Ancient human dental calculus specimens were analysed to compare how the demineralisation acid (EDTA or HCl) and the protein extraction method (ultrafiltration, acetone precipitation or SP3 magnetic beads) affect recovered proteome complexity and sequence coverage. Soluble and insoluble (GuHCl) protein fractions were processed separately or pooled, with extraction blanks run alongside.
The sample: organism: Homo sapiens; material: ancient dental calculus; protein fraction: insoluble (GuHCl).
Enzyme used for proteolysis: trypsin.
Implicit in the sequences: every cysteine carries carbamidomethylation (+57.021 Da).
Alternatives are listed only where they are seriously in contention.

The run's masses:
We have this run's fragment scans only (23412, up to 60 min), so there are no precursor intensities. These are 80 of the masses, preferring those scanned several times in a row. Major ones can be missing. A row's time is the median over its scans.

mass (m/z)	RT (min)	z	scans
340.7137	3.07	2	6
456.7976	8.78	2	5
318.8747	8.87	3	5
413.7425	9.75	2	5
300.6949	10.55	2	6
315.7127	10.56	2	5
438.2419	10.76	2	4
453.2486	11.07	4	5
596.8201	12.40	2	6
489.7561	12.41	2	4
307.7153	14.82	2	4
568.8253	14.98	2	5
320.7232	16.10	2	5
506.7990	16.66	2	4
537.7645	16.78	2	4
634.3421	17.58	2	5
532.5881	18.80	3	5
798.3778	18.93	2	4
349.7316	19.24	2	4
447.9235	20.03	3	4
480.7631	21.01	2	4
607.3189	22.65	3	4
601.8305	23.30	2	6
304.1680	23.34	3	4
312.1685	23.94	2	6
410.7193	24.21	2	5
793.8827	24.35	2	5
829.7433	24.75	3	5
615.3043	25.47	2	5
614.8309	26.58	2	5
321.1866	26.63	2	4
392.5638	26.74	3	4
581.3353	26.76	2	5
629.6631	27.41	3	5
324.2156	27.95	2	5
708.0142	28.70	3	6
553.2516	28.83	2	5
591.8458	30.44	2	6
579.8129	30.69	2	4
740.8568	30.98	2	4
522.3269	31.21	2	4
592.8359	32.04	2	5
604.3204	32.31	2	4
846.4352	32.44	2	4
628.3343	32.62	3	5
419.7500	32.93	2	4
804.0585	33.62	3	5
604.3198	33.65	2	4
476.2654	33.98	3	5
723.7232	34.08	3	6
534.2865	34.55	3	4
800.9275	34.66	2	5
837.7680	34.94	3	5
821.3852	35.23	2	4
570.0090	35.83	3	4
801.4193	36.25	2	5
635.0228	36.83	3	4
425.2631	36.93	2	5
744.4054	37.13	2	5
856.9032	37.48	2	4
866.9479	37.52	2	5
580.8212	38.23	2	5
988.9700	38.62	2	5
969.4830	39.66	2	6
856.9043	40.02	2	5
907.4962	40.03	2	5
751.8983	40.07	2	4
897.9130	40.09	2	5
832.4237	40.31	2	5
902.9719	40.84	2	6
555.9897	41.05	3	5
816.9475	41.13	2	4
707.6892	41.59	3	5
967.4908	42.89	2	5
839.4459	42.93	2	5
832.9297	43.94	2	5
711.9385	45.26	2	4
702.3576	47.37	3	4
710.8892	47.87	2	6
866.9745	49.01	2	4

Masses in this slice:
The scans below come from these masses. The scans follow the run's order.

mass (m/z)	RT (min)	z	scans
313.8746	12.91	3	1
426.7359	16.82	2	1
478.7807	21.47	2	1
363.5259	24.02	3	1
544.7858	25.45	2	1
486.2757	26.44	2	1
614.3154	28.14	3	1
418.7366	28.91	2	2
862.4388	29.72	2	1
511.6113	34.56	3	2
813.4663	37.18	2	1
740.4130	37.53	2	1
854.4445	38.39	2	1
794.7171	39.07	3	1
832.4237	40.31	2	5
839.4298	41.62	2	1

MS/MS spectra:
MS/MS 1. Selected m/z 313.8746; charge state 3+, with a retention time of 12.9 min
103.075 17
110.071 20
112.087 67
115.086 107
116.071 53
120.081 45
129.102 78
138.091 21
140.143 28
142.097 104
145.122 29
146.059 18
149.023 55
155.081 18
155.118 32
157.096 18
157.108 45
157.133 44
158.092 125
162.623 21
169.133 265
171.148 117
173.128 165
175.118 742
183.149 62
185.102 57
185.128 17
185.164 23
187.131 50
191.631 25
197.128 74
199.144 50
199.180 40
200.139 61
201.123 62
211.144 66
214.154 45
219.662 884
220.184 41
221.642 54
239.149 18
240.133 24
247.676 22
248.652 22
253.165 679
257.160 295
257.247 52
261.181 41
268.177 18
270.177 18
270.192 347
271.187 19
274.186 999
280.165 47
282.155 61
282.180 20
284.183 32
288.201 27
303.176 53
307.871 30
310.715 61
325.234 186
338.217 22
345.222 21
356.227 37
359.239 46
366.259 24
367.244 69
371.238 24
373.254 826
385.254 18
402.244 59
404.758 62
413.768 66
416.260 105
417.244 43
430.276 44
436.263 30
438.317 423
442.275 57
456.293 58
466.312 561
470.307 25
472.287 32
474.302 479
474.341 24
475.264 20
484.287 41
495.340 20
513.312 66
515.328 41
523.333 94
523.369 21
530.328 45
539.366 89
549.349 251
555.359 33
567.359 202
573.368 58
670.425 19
First choice: LRPVTVVR
Reliability: very strong, 99%
Fragment ions:
mz,ion
112.087,imm(R-NH3)
157.108,y1-H2O
158.092,y1-NH3
169.133,PV-CO internal
171.148,VV-CO internal
173.128,VT-CO internal
175.118,y1
187.131,y3^2+
197.128,PV internal
199.144,VV internal
201.123,VT internal
253.165,b2-NH3
257.160,y2-NH3
270.192,b2
274.186,y2
284.183,b5^2+
307.871,parent-H2O^3+
356.227,y3-NH3
367.244,b3
373.254,y3
404.758,y7-H2O^2+
413.768,y7^2+
438.317,a4
456.293,y4-H2O
466.312,b4
470.307,parent^2+
474.302,y4
539.366,a5
549.349,b5-H2O
555.359,y5-H2O
567.359,b5
573.368,y5
670.425,y6

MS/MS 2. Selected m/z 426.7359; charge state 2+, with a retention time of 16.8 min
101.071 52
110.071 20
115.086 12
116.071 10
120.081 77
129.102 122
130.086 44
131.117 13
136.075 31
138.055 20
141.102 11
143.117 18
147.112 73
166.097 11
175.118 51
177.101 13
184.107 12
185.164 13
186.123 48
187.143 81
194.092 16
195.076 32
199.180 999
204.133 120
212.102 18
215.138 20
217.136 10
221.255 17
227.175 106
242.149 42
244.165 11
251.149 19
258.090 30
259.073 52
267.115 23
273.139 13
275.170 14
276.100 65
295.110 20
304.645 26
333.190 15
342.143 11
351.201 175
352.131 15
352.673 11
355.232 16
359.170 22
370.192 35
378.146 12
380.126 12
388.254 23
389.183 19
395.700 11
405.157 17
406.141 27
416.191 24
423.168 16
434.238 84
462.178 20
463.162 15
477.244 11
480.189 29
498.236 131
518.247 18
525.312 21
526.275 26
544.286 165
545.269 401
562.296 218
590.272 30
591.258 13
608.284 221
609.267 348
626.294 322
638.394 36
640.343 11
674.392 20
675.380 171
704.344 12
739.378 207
First choice: LIQM(+15.99)FGK
Reliability: very strong, 99%
Fragment ions:
mz,ion
101.071,imm(Q)
120.081,imm(F)
129.102,y1-H2O
130.086,y1-NH3
147.112,y1
186.123,y2-H2O
199.180,a2
204.133,y2
227.175,b2
242.149,IQ internal
267.115,M(+15.99)F-CO internal
276.100,QM(+15.99) internal
295.110,M(+15.99)F internal
333.190,y3-H2O
351.201,y3
352.131,M(+15.99)FG internal
355.232,b3
370.192,y6^2+
389.183,IQM(+15.99) internal
423.168,QM(+15.99)F internal
434.238,y4-CH4SO
480.189,QM(+15.99)FG internal
498.236,y4
562.296,y5-CH4SO
609.267,y5-NH3
626.294,y5
675.380,y6-CH4SO
739.378,y6

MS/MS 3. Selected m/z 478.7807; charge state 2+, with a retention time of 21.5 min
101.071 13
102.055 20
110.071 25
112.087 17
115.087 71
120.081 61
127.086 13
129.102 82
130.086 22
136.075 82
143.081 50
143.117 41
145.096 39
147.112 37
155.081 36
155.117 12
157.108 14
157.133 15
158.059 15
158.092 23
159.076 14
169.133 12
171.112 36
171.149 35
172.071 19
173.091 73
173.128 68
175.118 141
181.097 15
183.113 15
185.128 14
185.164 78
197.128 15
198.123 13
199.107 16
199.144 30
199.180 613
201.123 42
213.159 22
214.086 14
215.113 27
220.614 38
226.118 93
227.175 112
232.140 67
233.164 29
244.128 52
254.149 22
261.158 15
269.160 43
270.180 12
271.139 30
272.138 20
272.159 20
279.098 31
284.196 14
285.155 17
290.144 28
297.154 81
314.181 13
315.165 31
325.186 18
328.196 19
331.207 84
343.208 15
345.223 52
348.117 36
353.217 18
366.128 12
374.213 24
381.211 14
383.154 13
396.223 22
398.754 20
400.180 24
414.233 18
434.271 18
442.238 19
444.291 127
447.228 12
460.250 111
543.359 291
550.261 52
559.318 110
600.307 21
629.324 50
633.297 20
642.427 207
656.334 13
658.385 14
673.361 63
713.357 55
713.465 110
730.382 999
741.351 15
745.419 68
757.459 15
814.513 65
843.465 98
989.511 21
First choice: LIGNVEVGR
Reliability: very strong, 99%
Fragment ions:
mz,ion
102.055,imm(E)
112.087,imm(R-NH3)
143.117,IG-CO internal
157.108,y1-H2O
158.092,y1-NH3
171.112,IG internal
172.071,GN internal
175.118,y1
199.180,a2
215.113,y2-NH3
227.175,b2
232.140,y2
271.139,GNV internal
284.196,b3
285.155,IGN internal
314.181,y3-NH3
331.207,y3
381.211,b4-NH3
400.180,GNVE internal
442.238,y4-H2O
460.250,y4
559.318,y5
656.334,y6-NH3
673.361,y6
713.357,y7-NH3
730.382,y7
843.465,y8

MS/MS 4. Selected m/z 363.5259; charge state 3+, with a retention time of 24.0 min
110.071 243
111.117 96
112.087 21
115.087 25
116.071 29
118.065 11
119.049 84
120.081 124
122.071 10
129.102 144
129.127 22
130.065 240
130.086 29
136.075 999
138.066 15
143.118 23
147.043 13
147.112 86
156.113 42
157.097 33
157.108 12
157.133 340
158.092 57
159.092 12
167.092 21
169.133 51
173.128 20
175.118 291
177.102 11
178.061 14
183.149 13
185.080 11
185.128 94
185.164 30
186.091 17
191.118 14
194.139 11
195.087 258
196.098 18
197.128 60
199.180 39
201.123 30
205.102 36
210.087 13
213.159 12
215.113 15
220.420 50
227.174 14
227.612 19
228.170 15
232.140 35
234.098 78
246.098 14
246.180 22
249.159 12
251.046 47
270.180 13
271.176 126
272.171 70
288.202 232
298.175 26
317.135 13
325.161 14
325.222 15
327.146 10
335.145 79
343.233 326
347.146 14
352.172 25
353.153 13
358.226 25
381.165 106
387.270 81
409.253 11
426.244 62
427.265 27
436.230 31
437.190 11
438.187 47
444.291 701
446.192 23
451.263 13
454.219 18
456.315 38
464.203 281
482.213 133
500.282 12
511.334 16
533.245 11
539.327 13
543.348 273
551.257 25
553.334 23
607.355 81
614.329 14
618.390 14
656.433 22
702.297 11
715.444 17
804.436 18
First choice: HGWTYGVIR
Reliability: very strong, 99%
Fragment ions:
mz,ion
110.071,imm(H)
112.087,imm(R-NH3)
129.102,GV-CO internal
136.075,imm(Y)
157.097,GV internal
157.108,y1-H2O
158.092,y1-NH3
159.092,imm(W)
167.092,a2
175.118,y1
185.164,VI-CO internal
194.139,y3^2+
195.087,b2
213.159,VI internal
270.180,GVI internal
271.176,y2-NH3
288.202,y2
381.165,b3
387.270,y3
427.265,y4-NH3
444.291,y4
454.219,a4
464.203,b4-H2O
482.213,b4
607.355,y5
702.297,b6

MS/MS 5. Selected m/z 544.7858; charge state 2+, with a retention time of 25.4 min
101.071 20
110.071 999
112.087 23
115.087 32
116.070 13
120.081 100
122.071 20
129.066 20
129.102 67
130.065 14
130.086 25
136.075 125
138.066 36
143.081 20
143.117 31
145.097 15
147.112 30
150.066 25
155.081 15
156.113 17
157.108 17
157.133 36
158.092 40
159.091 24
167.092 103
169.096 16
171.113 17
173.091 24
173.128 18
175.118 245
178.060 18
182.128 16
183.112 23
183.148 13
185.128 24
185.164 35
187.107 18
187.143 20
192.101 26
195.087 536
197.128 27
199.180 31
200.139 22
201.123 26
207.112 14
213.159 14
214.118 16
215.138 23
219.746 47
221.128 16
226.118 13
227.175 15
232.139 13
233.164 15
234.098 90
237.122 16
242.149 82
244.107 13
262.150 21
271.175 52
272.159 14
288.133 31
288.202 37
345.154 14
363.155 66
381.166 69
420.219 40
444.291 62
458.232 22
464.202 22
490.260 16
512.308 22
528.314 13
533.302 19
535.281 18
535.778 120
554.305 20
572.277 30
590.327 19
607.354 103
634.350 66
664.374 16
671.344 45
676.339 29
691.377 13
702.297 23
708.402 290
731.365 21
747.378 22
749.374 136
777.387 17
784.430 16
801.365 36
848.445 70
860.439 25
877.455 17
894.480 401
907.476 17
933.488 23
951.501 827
The same neutral mass as scan 4, in a different charge state. Shared peaks include scan 4's b2, b3, b6, y1, y2, y4 and y5.
First choice: HGWTYGVIR
Reliability: very strong, 99%
Fragment ions:
mz,ion
110.071,imm(H)
112.087,imm(R-NH3)
136.075,imm(Y)
157.108,y1-H2O
158.092,y1-NH3
159.091,imm(W)
167.092,a2
175.118,y1
185.164,VI-CO internal
195.087,b2
213.159,VI internal
244.107,GW internal
271.175,y2-NH3
288.133,WT internal
288.202,y2
345.154,GWT internal
363.155,b3-H2O
381.166,b3
444.291,y4
464.202,b4-H2O
535.778,parent-H2O^2+
590.327,y5-NH3
607.354,y5
691.377,y6-NH3
702.297,b6
708.402,y6
801.365,b7
877.455,y7-NH3
894.480,y7
933.488,y8-H2O
951.501,y8

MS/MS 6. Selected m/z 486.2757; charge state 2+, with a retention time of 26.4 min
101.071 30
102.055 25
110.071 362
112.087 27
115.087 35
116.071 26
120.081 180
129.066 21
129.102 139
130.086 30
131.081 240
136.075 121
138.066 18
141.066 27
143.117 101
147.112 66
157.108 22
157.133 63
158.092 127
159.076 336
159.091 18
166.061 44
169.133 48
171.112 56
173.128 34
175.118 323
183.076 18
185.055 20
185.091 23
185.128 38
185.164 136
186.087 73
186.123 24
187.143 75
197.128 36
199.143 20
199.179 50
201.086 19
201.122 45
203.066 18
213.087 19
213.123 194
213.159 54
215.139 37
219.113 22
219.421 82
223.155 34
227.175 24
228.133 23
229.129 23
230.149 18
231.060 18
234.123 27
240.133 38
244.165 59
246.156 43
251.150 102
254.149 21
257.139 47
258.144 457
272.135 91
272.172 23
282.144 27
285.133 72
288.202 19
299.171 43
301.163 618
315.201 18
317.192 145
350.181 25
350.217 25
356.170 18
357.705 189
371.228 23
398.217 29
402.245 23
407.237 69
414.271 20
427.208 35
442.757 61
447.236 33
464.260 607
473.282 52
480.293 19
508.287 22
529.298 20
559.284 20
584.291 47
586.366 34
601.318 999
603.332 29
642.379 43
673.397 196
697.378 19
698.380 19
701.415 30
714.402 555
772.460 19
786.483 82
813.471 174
First choice: SAVIHFAAR
Reliability: very strong, 99%
Fragment ions:
mz,ion
110.071,imm(H)
112.087,imm(R-NH3)
120.081,imm(F)
131.081,a2
141.066,b2-H2O
143.117,AV-CO internal
157.108,y1-H2O
158.092,y1-NH3
159.076,b2
171.112,AV internal
175.118,y1
185.164,VI-CO internal
213.159,VI internal
219.113,FA internal
223.155,IH-CO internal
229.129,y2-NH3
230.149,a3
240.133,b3-H2O
246.156,y2
251.150,IH internal
257.139,HF-CO internal
258.144,b3
285.133,HF internal
301.163,y5^2+
317.192,y3
350.217,VIH internal
356.170,HFA internal
357.705,y6^2+
371.228,b4
398.217,IHF internal
407.237,y7^2+
427.208,HFAA internal
442.757,y8^2+
447.236,y4-NH3
464.260,y4
480.293,a5
508.287,b5
584.291,y5-NH3
601.318,y5
697.378,y6-NH3
714.402,y6
813.471,y7

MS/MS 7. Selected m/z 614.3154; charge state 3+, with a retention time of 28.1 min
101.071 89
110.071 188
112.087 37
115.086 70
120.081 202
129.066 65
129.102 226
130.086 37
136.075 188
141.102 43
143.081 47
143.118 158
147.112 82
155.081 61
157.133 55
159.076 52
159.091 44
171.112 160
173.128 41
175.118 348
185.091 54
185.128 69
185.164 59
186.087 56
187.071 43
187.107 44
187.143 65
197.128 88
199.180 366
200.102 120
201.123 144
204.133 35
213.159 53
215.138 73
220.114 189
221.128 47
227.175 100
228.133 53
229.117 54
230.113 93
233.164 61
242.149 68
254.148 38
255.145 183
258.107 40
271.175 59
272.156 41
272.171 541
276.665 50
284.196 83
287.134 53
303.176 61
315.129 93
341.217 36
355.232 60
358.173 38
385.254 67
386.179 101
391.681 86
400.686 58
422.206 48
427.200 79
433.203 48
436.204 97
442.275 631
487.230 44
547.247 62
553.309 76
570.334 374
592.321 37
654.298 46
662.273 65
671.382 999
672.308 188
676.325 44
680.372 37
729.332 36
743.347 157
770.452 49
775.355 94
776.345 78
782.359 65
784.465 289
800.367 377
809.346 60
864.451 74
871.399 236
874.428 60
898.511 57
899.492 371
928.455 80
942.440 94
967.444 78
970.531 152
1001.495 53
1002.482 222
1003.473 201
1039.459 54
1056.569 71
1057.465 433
First choice: TFHTGGAAGAADITQGLPR
Reliability: very strong, 99%
Fragment ions:
mz,ion
101.071,imm(Q)
110.071,imm(H)
112.087,imm(R-NH3)
115.086,AA-CO internal
120.081,imm(F)
129.066,GA internal
143.081,AA internal
143.118,GL-CO internal
159.076,TG internal
171.112,GL internal
175.118,y1
186.087,QG internal
187.071,AD internal
187.143,IT-CO internal
197.128,IT-H2O internal
200.102,GAA internal
201.123,DI-CO internal
215.138,IT internal
221.128,a2
229.117,DI internal
230.113,TQ internal
255.145,y2-NH3
258.107,AAD internal
272.171,y2
287.134,TQG internal
315.129,GAAD internal
385.254,y3
386.179,b3
391.681,b9-H2O^2+
400.686,b9^2+
427.200,b10-H2O^2+
436.204,b10^2+
442.275,y4
487.230,b4
553.309,y5-NH3
570.334,y5
654.298,b7-H2O
671.382,y6
672.308,b7
743.347,b8
782.359,b9-H2O
784.465,y7
800.367,b9
871.399,b10
899.492,y8
942.440,b11
970.531,y9
1039.459,b12-H2O
1057.465,b12

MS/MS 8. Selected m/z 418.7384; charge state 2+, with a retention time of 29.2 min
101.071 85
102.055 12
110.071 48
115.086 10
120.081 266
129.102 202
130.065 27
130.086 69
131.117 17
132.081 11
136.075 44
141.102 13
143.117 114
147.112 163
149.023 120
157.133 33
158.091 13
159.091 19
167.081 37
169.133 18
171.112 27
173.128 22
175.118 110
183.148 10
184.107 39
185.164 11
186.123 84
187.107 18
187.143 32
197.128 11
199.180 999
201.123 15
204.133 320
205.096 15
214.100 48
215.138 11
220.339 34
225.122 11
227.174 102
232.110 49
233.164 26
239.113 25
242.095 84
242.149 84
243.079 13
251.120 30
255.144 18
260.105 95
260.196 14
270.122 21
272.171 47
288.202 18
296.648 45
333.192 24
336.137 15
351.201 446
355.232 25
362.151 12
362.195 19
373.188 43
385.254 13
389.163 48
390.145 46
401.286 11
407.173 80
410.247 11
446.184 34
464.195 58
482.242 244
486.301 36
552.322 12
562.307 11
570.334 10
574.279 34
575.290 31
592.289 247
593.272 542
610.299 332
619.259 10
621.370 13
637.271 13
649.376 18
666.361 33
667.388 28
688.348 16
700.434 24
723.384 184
Compared with scan 2, the neutral mass is about 16.00 Da lighter. The peaks in common include that scan's b2, b3, y1, y2 and y3. Moved by the same mass, divided by the ion's charge: scan 2's y4 to 482.242, y5 to 610.299, y6 to 723.384, y6^2+ to 362.195.
First choice: LIQMFGK
Reliability: very strong, 99%
Fragment ions:
mz,ion
101.071,imm(Q)
120.081,imm(F)
129.102,y1-H2O
130.086,y1-NH3
147.112,y1
186.123,y2-H2O
187.107,y2-NH3
199.180,a2
204.133,y2
205.096,FG internal
227.174,b2
232.110,QM-CO internal
242.149,IQ internal
260.105,QM internal
333.192,y3-H2O
336.137,MFG internal
351.201,y3
355.232,b3
362.195,y6^2+
373.188,IQM internal
407.173,QMF internal
464.195,QMFG internal
482.242,y4
593.272,y5-NH3
610.299,y5
723.384,y6

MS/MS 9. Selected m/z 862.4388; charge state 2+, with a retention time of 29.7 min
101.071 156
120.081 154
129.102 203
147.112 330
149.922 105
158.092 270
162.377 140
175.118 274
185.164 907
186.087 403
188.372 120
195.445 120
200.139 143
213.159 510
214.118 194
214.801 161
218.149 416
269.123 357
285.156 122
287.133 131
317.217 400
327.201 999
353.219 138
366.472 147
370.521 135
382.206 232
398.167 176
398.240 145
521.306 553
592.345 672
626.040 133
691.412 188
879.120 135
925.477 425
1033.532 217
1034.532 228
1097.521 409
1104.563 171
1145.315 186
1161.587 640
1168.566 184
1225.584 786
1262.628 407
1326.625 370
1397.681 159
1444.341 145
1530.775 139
First choice: LVNATGAGDSM(+15.99)VAGFVAK
Reliability: very strong, 99%
Fragment ions:
mz,ion
120.081,imm(F)
129.102,y1-H2O
147.112,y1
158.092,NA-CO internal
185.164,a2
186.087,NA internal
200.139,y2-H2O
213.159,b2
214.118,VN internal
218.149,y2
269.123,NAT-H2O internal
285.156,VNA internal
287.133,NAT internal
317.217,y3
327.201,b3
398.240,b4
521.306,y5
592.345,y6
691.412,y7
925.477,y9
1033.532,y11-CH4SO
1034.532,y11-CH4SO isotope
1097.521,y11
1104.563,y12-CH4SO
1161.587,y13-CH4SO
1168.566,y12
1225.584,y13
1262.628,y14-CH4SO
1326.625,y14

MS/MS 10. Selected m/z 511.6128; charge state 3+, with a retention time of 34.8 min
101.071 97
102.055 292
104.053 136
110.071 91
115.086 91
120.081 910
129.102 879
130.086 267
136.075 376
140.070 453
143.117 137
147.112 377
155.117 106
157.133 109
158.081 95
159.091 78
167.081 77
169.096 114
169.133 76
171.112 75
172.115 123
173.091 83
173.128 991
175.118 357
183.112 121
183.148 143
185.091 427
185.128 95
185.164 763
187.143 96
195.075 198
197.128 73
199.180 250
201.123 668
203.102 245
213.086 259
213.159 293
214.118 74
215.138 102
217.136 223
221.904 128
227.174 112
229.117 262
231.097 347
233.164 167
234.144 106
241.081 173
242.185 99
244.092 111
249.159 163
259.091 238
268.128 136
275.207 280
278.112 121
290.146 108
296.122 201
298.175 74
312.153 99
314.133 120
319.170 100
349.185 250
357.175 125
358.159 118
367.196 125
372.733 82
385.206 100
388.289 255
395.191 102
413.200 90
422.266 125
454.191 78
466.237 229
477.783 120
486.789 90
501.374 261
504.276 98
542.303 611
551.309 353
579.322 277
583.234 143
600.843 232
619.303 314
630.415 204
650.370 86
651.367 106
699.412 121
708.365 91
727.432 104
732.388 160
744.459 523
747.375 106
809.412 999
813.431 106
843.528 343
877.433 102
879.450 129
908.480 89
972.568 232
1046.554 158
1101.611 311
First choice: unassigned

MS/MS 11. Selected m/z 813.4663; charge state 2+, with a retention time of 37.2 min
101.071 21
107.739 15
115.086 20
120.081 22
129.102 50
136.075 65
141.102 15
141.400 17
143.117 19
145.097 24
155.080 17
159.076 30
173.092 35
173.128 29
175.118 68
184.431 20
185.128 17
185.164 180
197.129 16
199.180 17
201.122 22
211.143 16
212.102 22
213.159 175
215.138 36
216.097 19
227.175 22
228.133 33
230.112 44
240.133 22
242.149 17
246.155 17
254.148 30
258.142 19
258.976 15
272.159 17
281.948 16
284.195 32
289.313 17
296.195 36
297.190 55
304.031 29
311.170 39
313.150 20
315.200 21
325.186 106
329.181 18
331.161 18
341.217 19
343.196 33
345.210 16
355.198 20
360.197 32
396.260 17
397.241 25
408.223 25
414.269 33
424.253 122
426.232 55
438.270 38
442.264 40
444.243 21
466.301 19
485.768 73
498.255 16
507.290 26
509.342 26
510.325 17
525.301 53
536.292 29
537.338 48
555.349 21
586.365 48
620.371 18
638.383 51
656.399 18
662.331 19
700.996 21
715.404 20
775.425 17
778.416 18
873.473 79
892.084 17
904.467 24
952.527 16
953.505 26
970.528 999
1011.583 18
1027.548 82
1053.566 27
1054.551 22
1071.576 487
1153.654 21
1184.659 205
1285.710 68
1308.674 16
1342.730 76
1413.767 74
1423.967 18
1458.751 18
First choice: VLAGTITPGTELINAR
Reliability: very strong, 99%
Fragment ions:
mz,ion
155.080,PG internal
159.076,GT internal
175.118,y1
185.128,LA internal
185.164,a2
197.129,TI-H2O internal
199.180,LI-CO internal
212.102,AGT-H2O internal
213.159,b2
215.138,TI internal
227.175,LI internal
228.133,IN internal
230.112,AGT internal
242.149,LAG internal
246.155,y2
254.148,GTI-H2O internal
272.159,GTI internal
284.195,b3
341.217,b4
343.196,LAGT internal
360.197,y3
414.269,a5
424.253,b5-H2O
442.264,b5
485.768,y9^2+
498.255,PGTEL internal
536.292,y10^2+
537.338,b6-H2O
555.349,b6
586.365,y5
638.383,b7-H2O
656.399,b7
715.404,y6
873.473,y8
952.527,y9-H2O
953.505,y9-NH3
970.528,y9
1053.566,y10-H2O
1054.551,y10-NH3
1071.576,y10
1184.659,y11
1285.710,y12
1342.730,y13
1413.767,y14

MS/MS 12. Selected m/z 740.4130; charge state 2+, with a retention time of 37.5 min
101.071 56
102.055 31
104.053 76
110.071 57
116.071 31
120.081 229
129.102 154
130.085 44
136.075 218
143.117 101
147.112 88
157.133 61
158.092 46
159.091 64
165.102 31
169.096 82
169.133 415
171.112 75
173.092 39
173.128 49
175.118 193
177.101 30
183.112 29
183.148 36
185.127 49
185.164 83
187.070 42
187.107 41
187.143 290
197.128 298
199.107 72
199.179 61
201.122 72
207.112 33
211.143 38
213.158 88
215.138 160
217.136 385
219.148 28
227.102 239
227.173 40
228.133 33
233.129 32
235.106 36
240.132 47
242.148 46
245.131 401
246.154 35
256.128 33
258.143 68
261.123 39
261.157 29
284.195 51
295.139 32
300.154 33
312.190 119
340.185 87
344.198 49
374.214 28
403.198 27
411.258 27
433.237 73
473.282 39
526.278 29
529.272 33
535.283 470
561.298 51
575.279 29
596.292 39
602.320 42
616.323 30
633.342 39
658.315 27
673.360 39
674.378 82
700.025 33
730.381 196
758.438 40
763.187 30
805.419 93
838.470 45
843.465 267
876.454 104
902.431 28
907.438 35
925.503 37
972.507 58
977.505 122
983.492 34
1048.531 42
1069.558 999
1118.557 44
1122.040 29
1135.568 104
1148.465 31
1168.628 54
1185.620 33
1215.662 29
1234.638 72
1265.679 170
First choice: TLPVPELGAEVQAR
Reliability: very strong, 99%
Fragment ions:
mz,ion
101.071,imm(Q)
102.055,imm(E)
158.092,y1-NH3
175.118,y1
187.143,a2
197.128,b2-H2O
215.138,b2
242.148,LGA internal
246.154,y2
284.195,a3
300.154,ELG internal
312.190,b3
340.185,PEL internal
374.214,y3
411.258,b4
473.282,y4
526.278,y10-H2O^2+
535.283,y10^2+
602.320,y5
633.342,y12^2+
673.360,y6
730.381,y7
843.465,y8
972.507,y9
1069.558,y10
1168.628,y11
1265.679,y12

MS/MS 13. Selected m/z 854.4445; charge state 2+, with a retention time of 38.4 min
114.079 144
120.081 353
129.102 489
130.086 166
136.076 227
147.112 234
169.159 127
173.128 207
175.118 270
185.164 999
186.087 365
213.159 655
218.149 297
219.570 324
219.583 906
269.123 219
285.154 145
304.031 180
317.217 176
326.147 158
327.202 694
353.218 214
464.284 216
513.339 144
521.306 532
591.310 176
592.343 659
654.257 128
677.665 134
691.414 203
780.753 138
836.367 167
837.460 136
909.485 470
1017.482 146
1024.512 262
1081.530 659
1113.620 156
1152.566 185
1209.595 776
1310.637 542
Against scan 9, this peptide measures about 15.99 Da lighter. Recurring here: that scan's b2, b3, y1, y2, y3, y5, y6 and y7. Moved by the same mass: that scan's y9 to 909.485, y11 to 1081.530, y12 to 1152.566, y13 to 1209.595, y14 to 1310.637.
First choice: LVNATGAGDSMVAGFVAK
Reliability: very strong, 99%
Fragment ions:
mz,ion
120.081,imm(F)
129.102,y1-H2O
130.086,y1-NH3
147.112,y1
185.164,a2
186.087,NA internal
213.159,b2
218.149,y2
285.154,VNA internal
317.217,y3
327.202,b3
464.284,y4
521.306,y5
592.343,y6
691.414,y7
909.485,y9
1024.512,y10
1081.530,y11
1152.566,y12
1209.595,y13
1310.637,y14

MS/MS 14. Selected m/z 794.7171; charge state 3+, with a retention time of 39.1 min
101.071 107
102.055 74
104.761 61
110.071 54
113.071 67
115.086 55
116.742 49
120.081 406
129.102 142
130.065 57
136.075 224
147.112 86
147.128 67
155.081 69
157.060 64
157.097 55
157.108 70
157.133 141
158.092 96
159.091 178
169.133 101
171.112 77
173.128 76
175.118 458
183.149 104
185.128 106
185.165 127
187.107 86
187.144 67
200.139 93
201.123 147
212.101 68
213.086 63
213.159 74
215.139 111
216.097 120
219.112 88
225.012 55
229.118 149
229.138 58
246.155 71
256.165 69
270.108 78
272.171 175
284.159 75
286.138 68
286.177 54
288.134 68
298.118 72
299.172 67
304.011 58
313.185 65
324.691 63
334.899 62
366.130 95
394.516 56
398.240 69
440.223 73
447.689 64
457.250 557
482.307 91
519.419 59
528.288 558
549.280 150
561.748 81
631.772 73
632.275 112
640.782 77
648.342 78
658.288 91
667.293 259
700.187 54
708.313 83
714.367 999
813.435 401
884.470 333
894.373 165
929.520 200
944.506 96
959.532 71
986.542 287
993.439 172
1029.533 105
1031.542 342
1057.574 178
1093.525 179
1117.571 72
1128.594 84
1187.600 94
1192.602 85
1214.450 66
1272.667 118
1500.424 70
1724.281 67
First choice: RYSGPM(+15.99)GEVEGTAFAVWAPNAR
Reliability: very strong, 99%
Fragment ions:
mz,ion
102.055,imm(E)
120.081,imm(F)
136.075,imm(Y)
155.081,GP internal
157.108,y1-H2O
158.092,y1-NH3
159.091,imm(W)
171.112,AV internal
175.118,y1
201.123,EV-CO internal
212.101,PN internal
219.112,AF internal
229.118,EV internal
246.155,y2
286.138,GEV internal
440.223,y4-NH3
447.689,b8^2+
457.250,y4
528.288,y5
561.748,b10^2+
631.772,b12-H2O^2+
632.275,b12-NH3^2+
640.782,b12^2+
667.293,b13-H2O^2+
708.313,b6
714.367,y6
813.435,y7
884.470,y8
894.373,b8
993.439,b9
1031.542,y9

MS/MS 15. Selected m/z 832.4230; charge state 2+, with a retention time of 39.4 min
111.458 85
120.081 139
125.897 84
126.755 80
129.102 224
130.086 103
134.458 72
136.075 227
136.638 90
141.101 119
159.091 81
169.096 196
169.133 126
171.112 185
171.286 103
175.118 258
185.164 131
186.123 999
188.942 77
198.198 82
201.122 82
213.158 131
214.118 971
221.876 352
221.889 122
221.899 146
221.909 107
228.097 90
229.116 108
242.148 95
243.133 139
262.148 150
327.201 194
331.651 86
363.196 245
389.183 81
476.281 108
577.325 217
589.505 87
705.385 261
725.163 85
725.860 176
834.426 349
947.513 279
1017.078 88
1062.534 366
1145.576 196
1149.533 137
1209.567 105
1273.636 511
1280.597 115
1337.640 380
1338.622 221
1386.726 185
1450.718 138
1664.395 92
First choice: NVIGAM(+15.99)DLEQTLTSR
Reliability: very strong, 99%
Fragment ions:
mz,ion
171.112,IG internal
175.118,y1
185.164,VI-CO internal
186.123,a2
201.122,DL-CO internal
213.158,VI internal
214.118,b2
229.116,DL internal
242.148,IGA internal
243.133,LE internal
262.148,y2
327.201,b3
363.196,y3
389.183,IGAM(+15.99) internal
476.281,y4
577.325,y5
705.385,y6
725.860,y13^2+
834.426,y7
947.513,y8
1062.534,y9
1145.576,y10-CH4SO
1209.567,y10
1273.636,y12-CH4SO
1280.597,y11
1337.640,y12
1450.718,y13

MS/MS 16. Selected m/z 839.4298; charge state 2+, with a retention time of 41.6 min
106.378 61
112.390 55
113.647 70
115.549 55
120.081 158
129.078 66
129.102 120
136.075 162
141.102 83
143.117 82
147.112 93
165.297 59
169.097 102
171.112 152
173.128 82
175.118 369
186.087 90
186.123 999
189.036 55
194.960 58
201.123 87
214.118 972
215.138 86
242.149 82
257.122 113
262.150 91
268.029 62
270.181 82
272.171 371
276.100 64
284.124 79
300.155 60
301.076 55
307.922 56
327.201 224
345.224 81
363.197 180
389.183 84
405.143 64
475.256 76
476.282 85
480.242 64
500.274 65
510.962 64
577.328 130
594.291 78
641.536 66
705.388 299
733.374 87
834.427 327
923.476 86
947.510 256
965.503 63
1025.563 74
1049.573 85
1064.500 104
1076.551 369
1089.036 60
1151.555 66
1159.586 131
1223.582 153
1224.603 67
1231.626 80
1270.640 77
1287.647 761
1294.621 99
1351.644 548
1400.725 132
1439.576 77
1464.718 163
First choice: no confident match

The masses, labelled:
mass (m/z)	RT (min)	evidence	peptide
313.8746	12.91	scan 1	LRPVTVVR
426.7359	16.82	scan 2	LIQM(+15.99)FGK
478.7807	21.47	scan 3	LIGNVEVGR
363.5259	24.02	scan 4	HGWTYGVIR
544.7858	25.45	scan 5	HGWTYGVIR
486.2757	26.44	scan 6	SAVIHFAAR
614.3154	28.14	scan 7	TFHTGGAAGAADITQGLPR
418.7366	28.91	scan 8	LIQMFGK
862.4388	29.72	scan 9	LVNATGAGDSM(+15.99)VAGFVAK
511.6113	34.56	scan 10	no label
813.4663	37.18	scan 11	VLAGTITPGTELINAR
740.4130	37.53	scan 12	TLPVPELGAEVQAR
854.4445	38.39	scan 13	LVNATGAGDSMVAGFVAK
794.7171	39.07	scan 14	RYSGPM(+15.99)GEVEGTAFAVWAPNAR
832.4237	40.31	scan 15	NVIGAM(+15.99)DLEQTLTSR
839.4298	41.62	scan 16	no label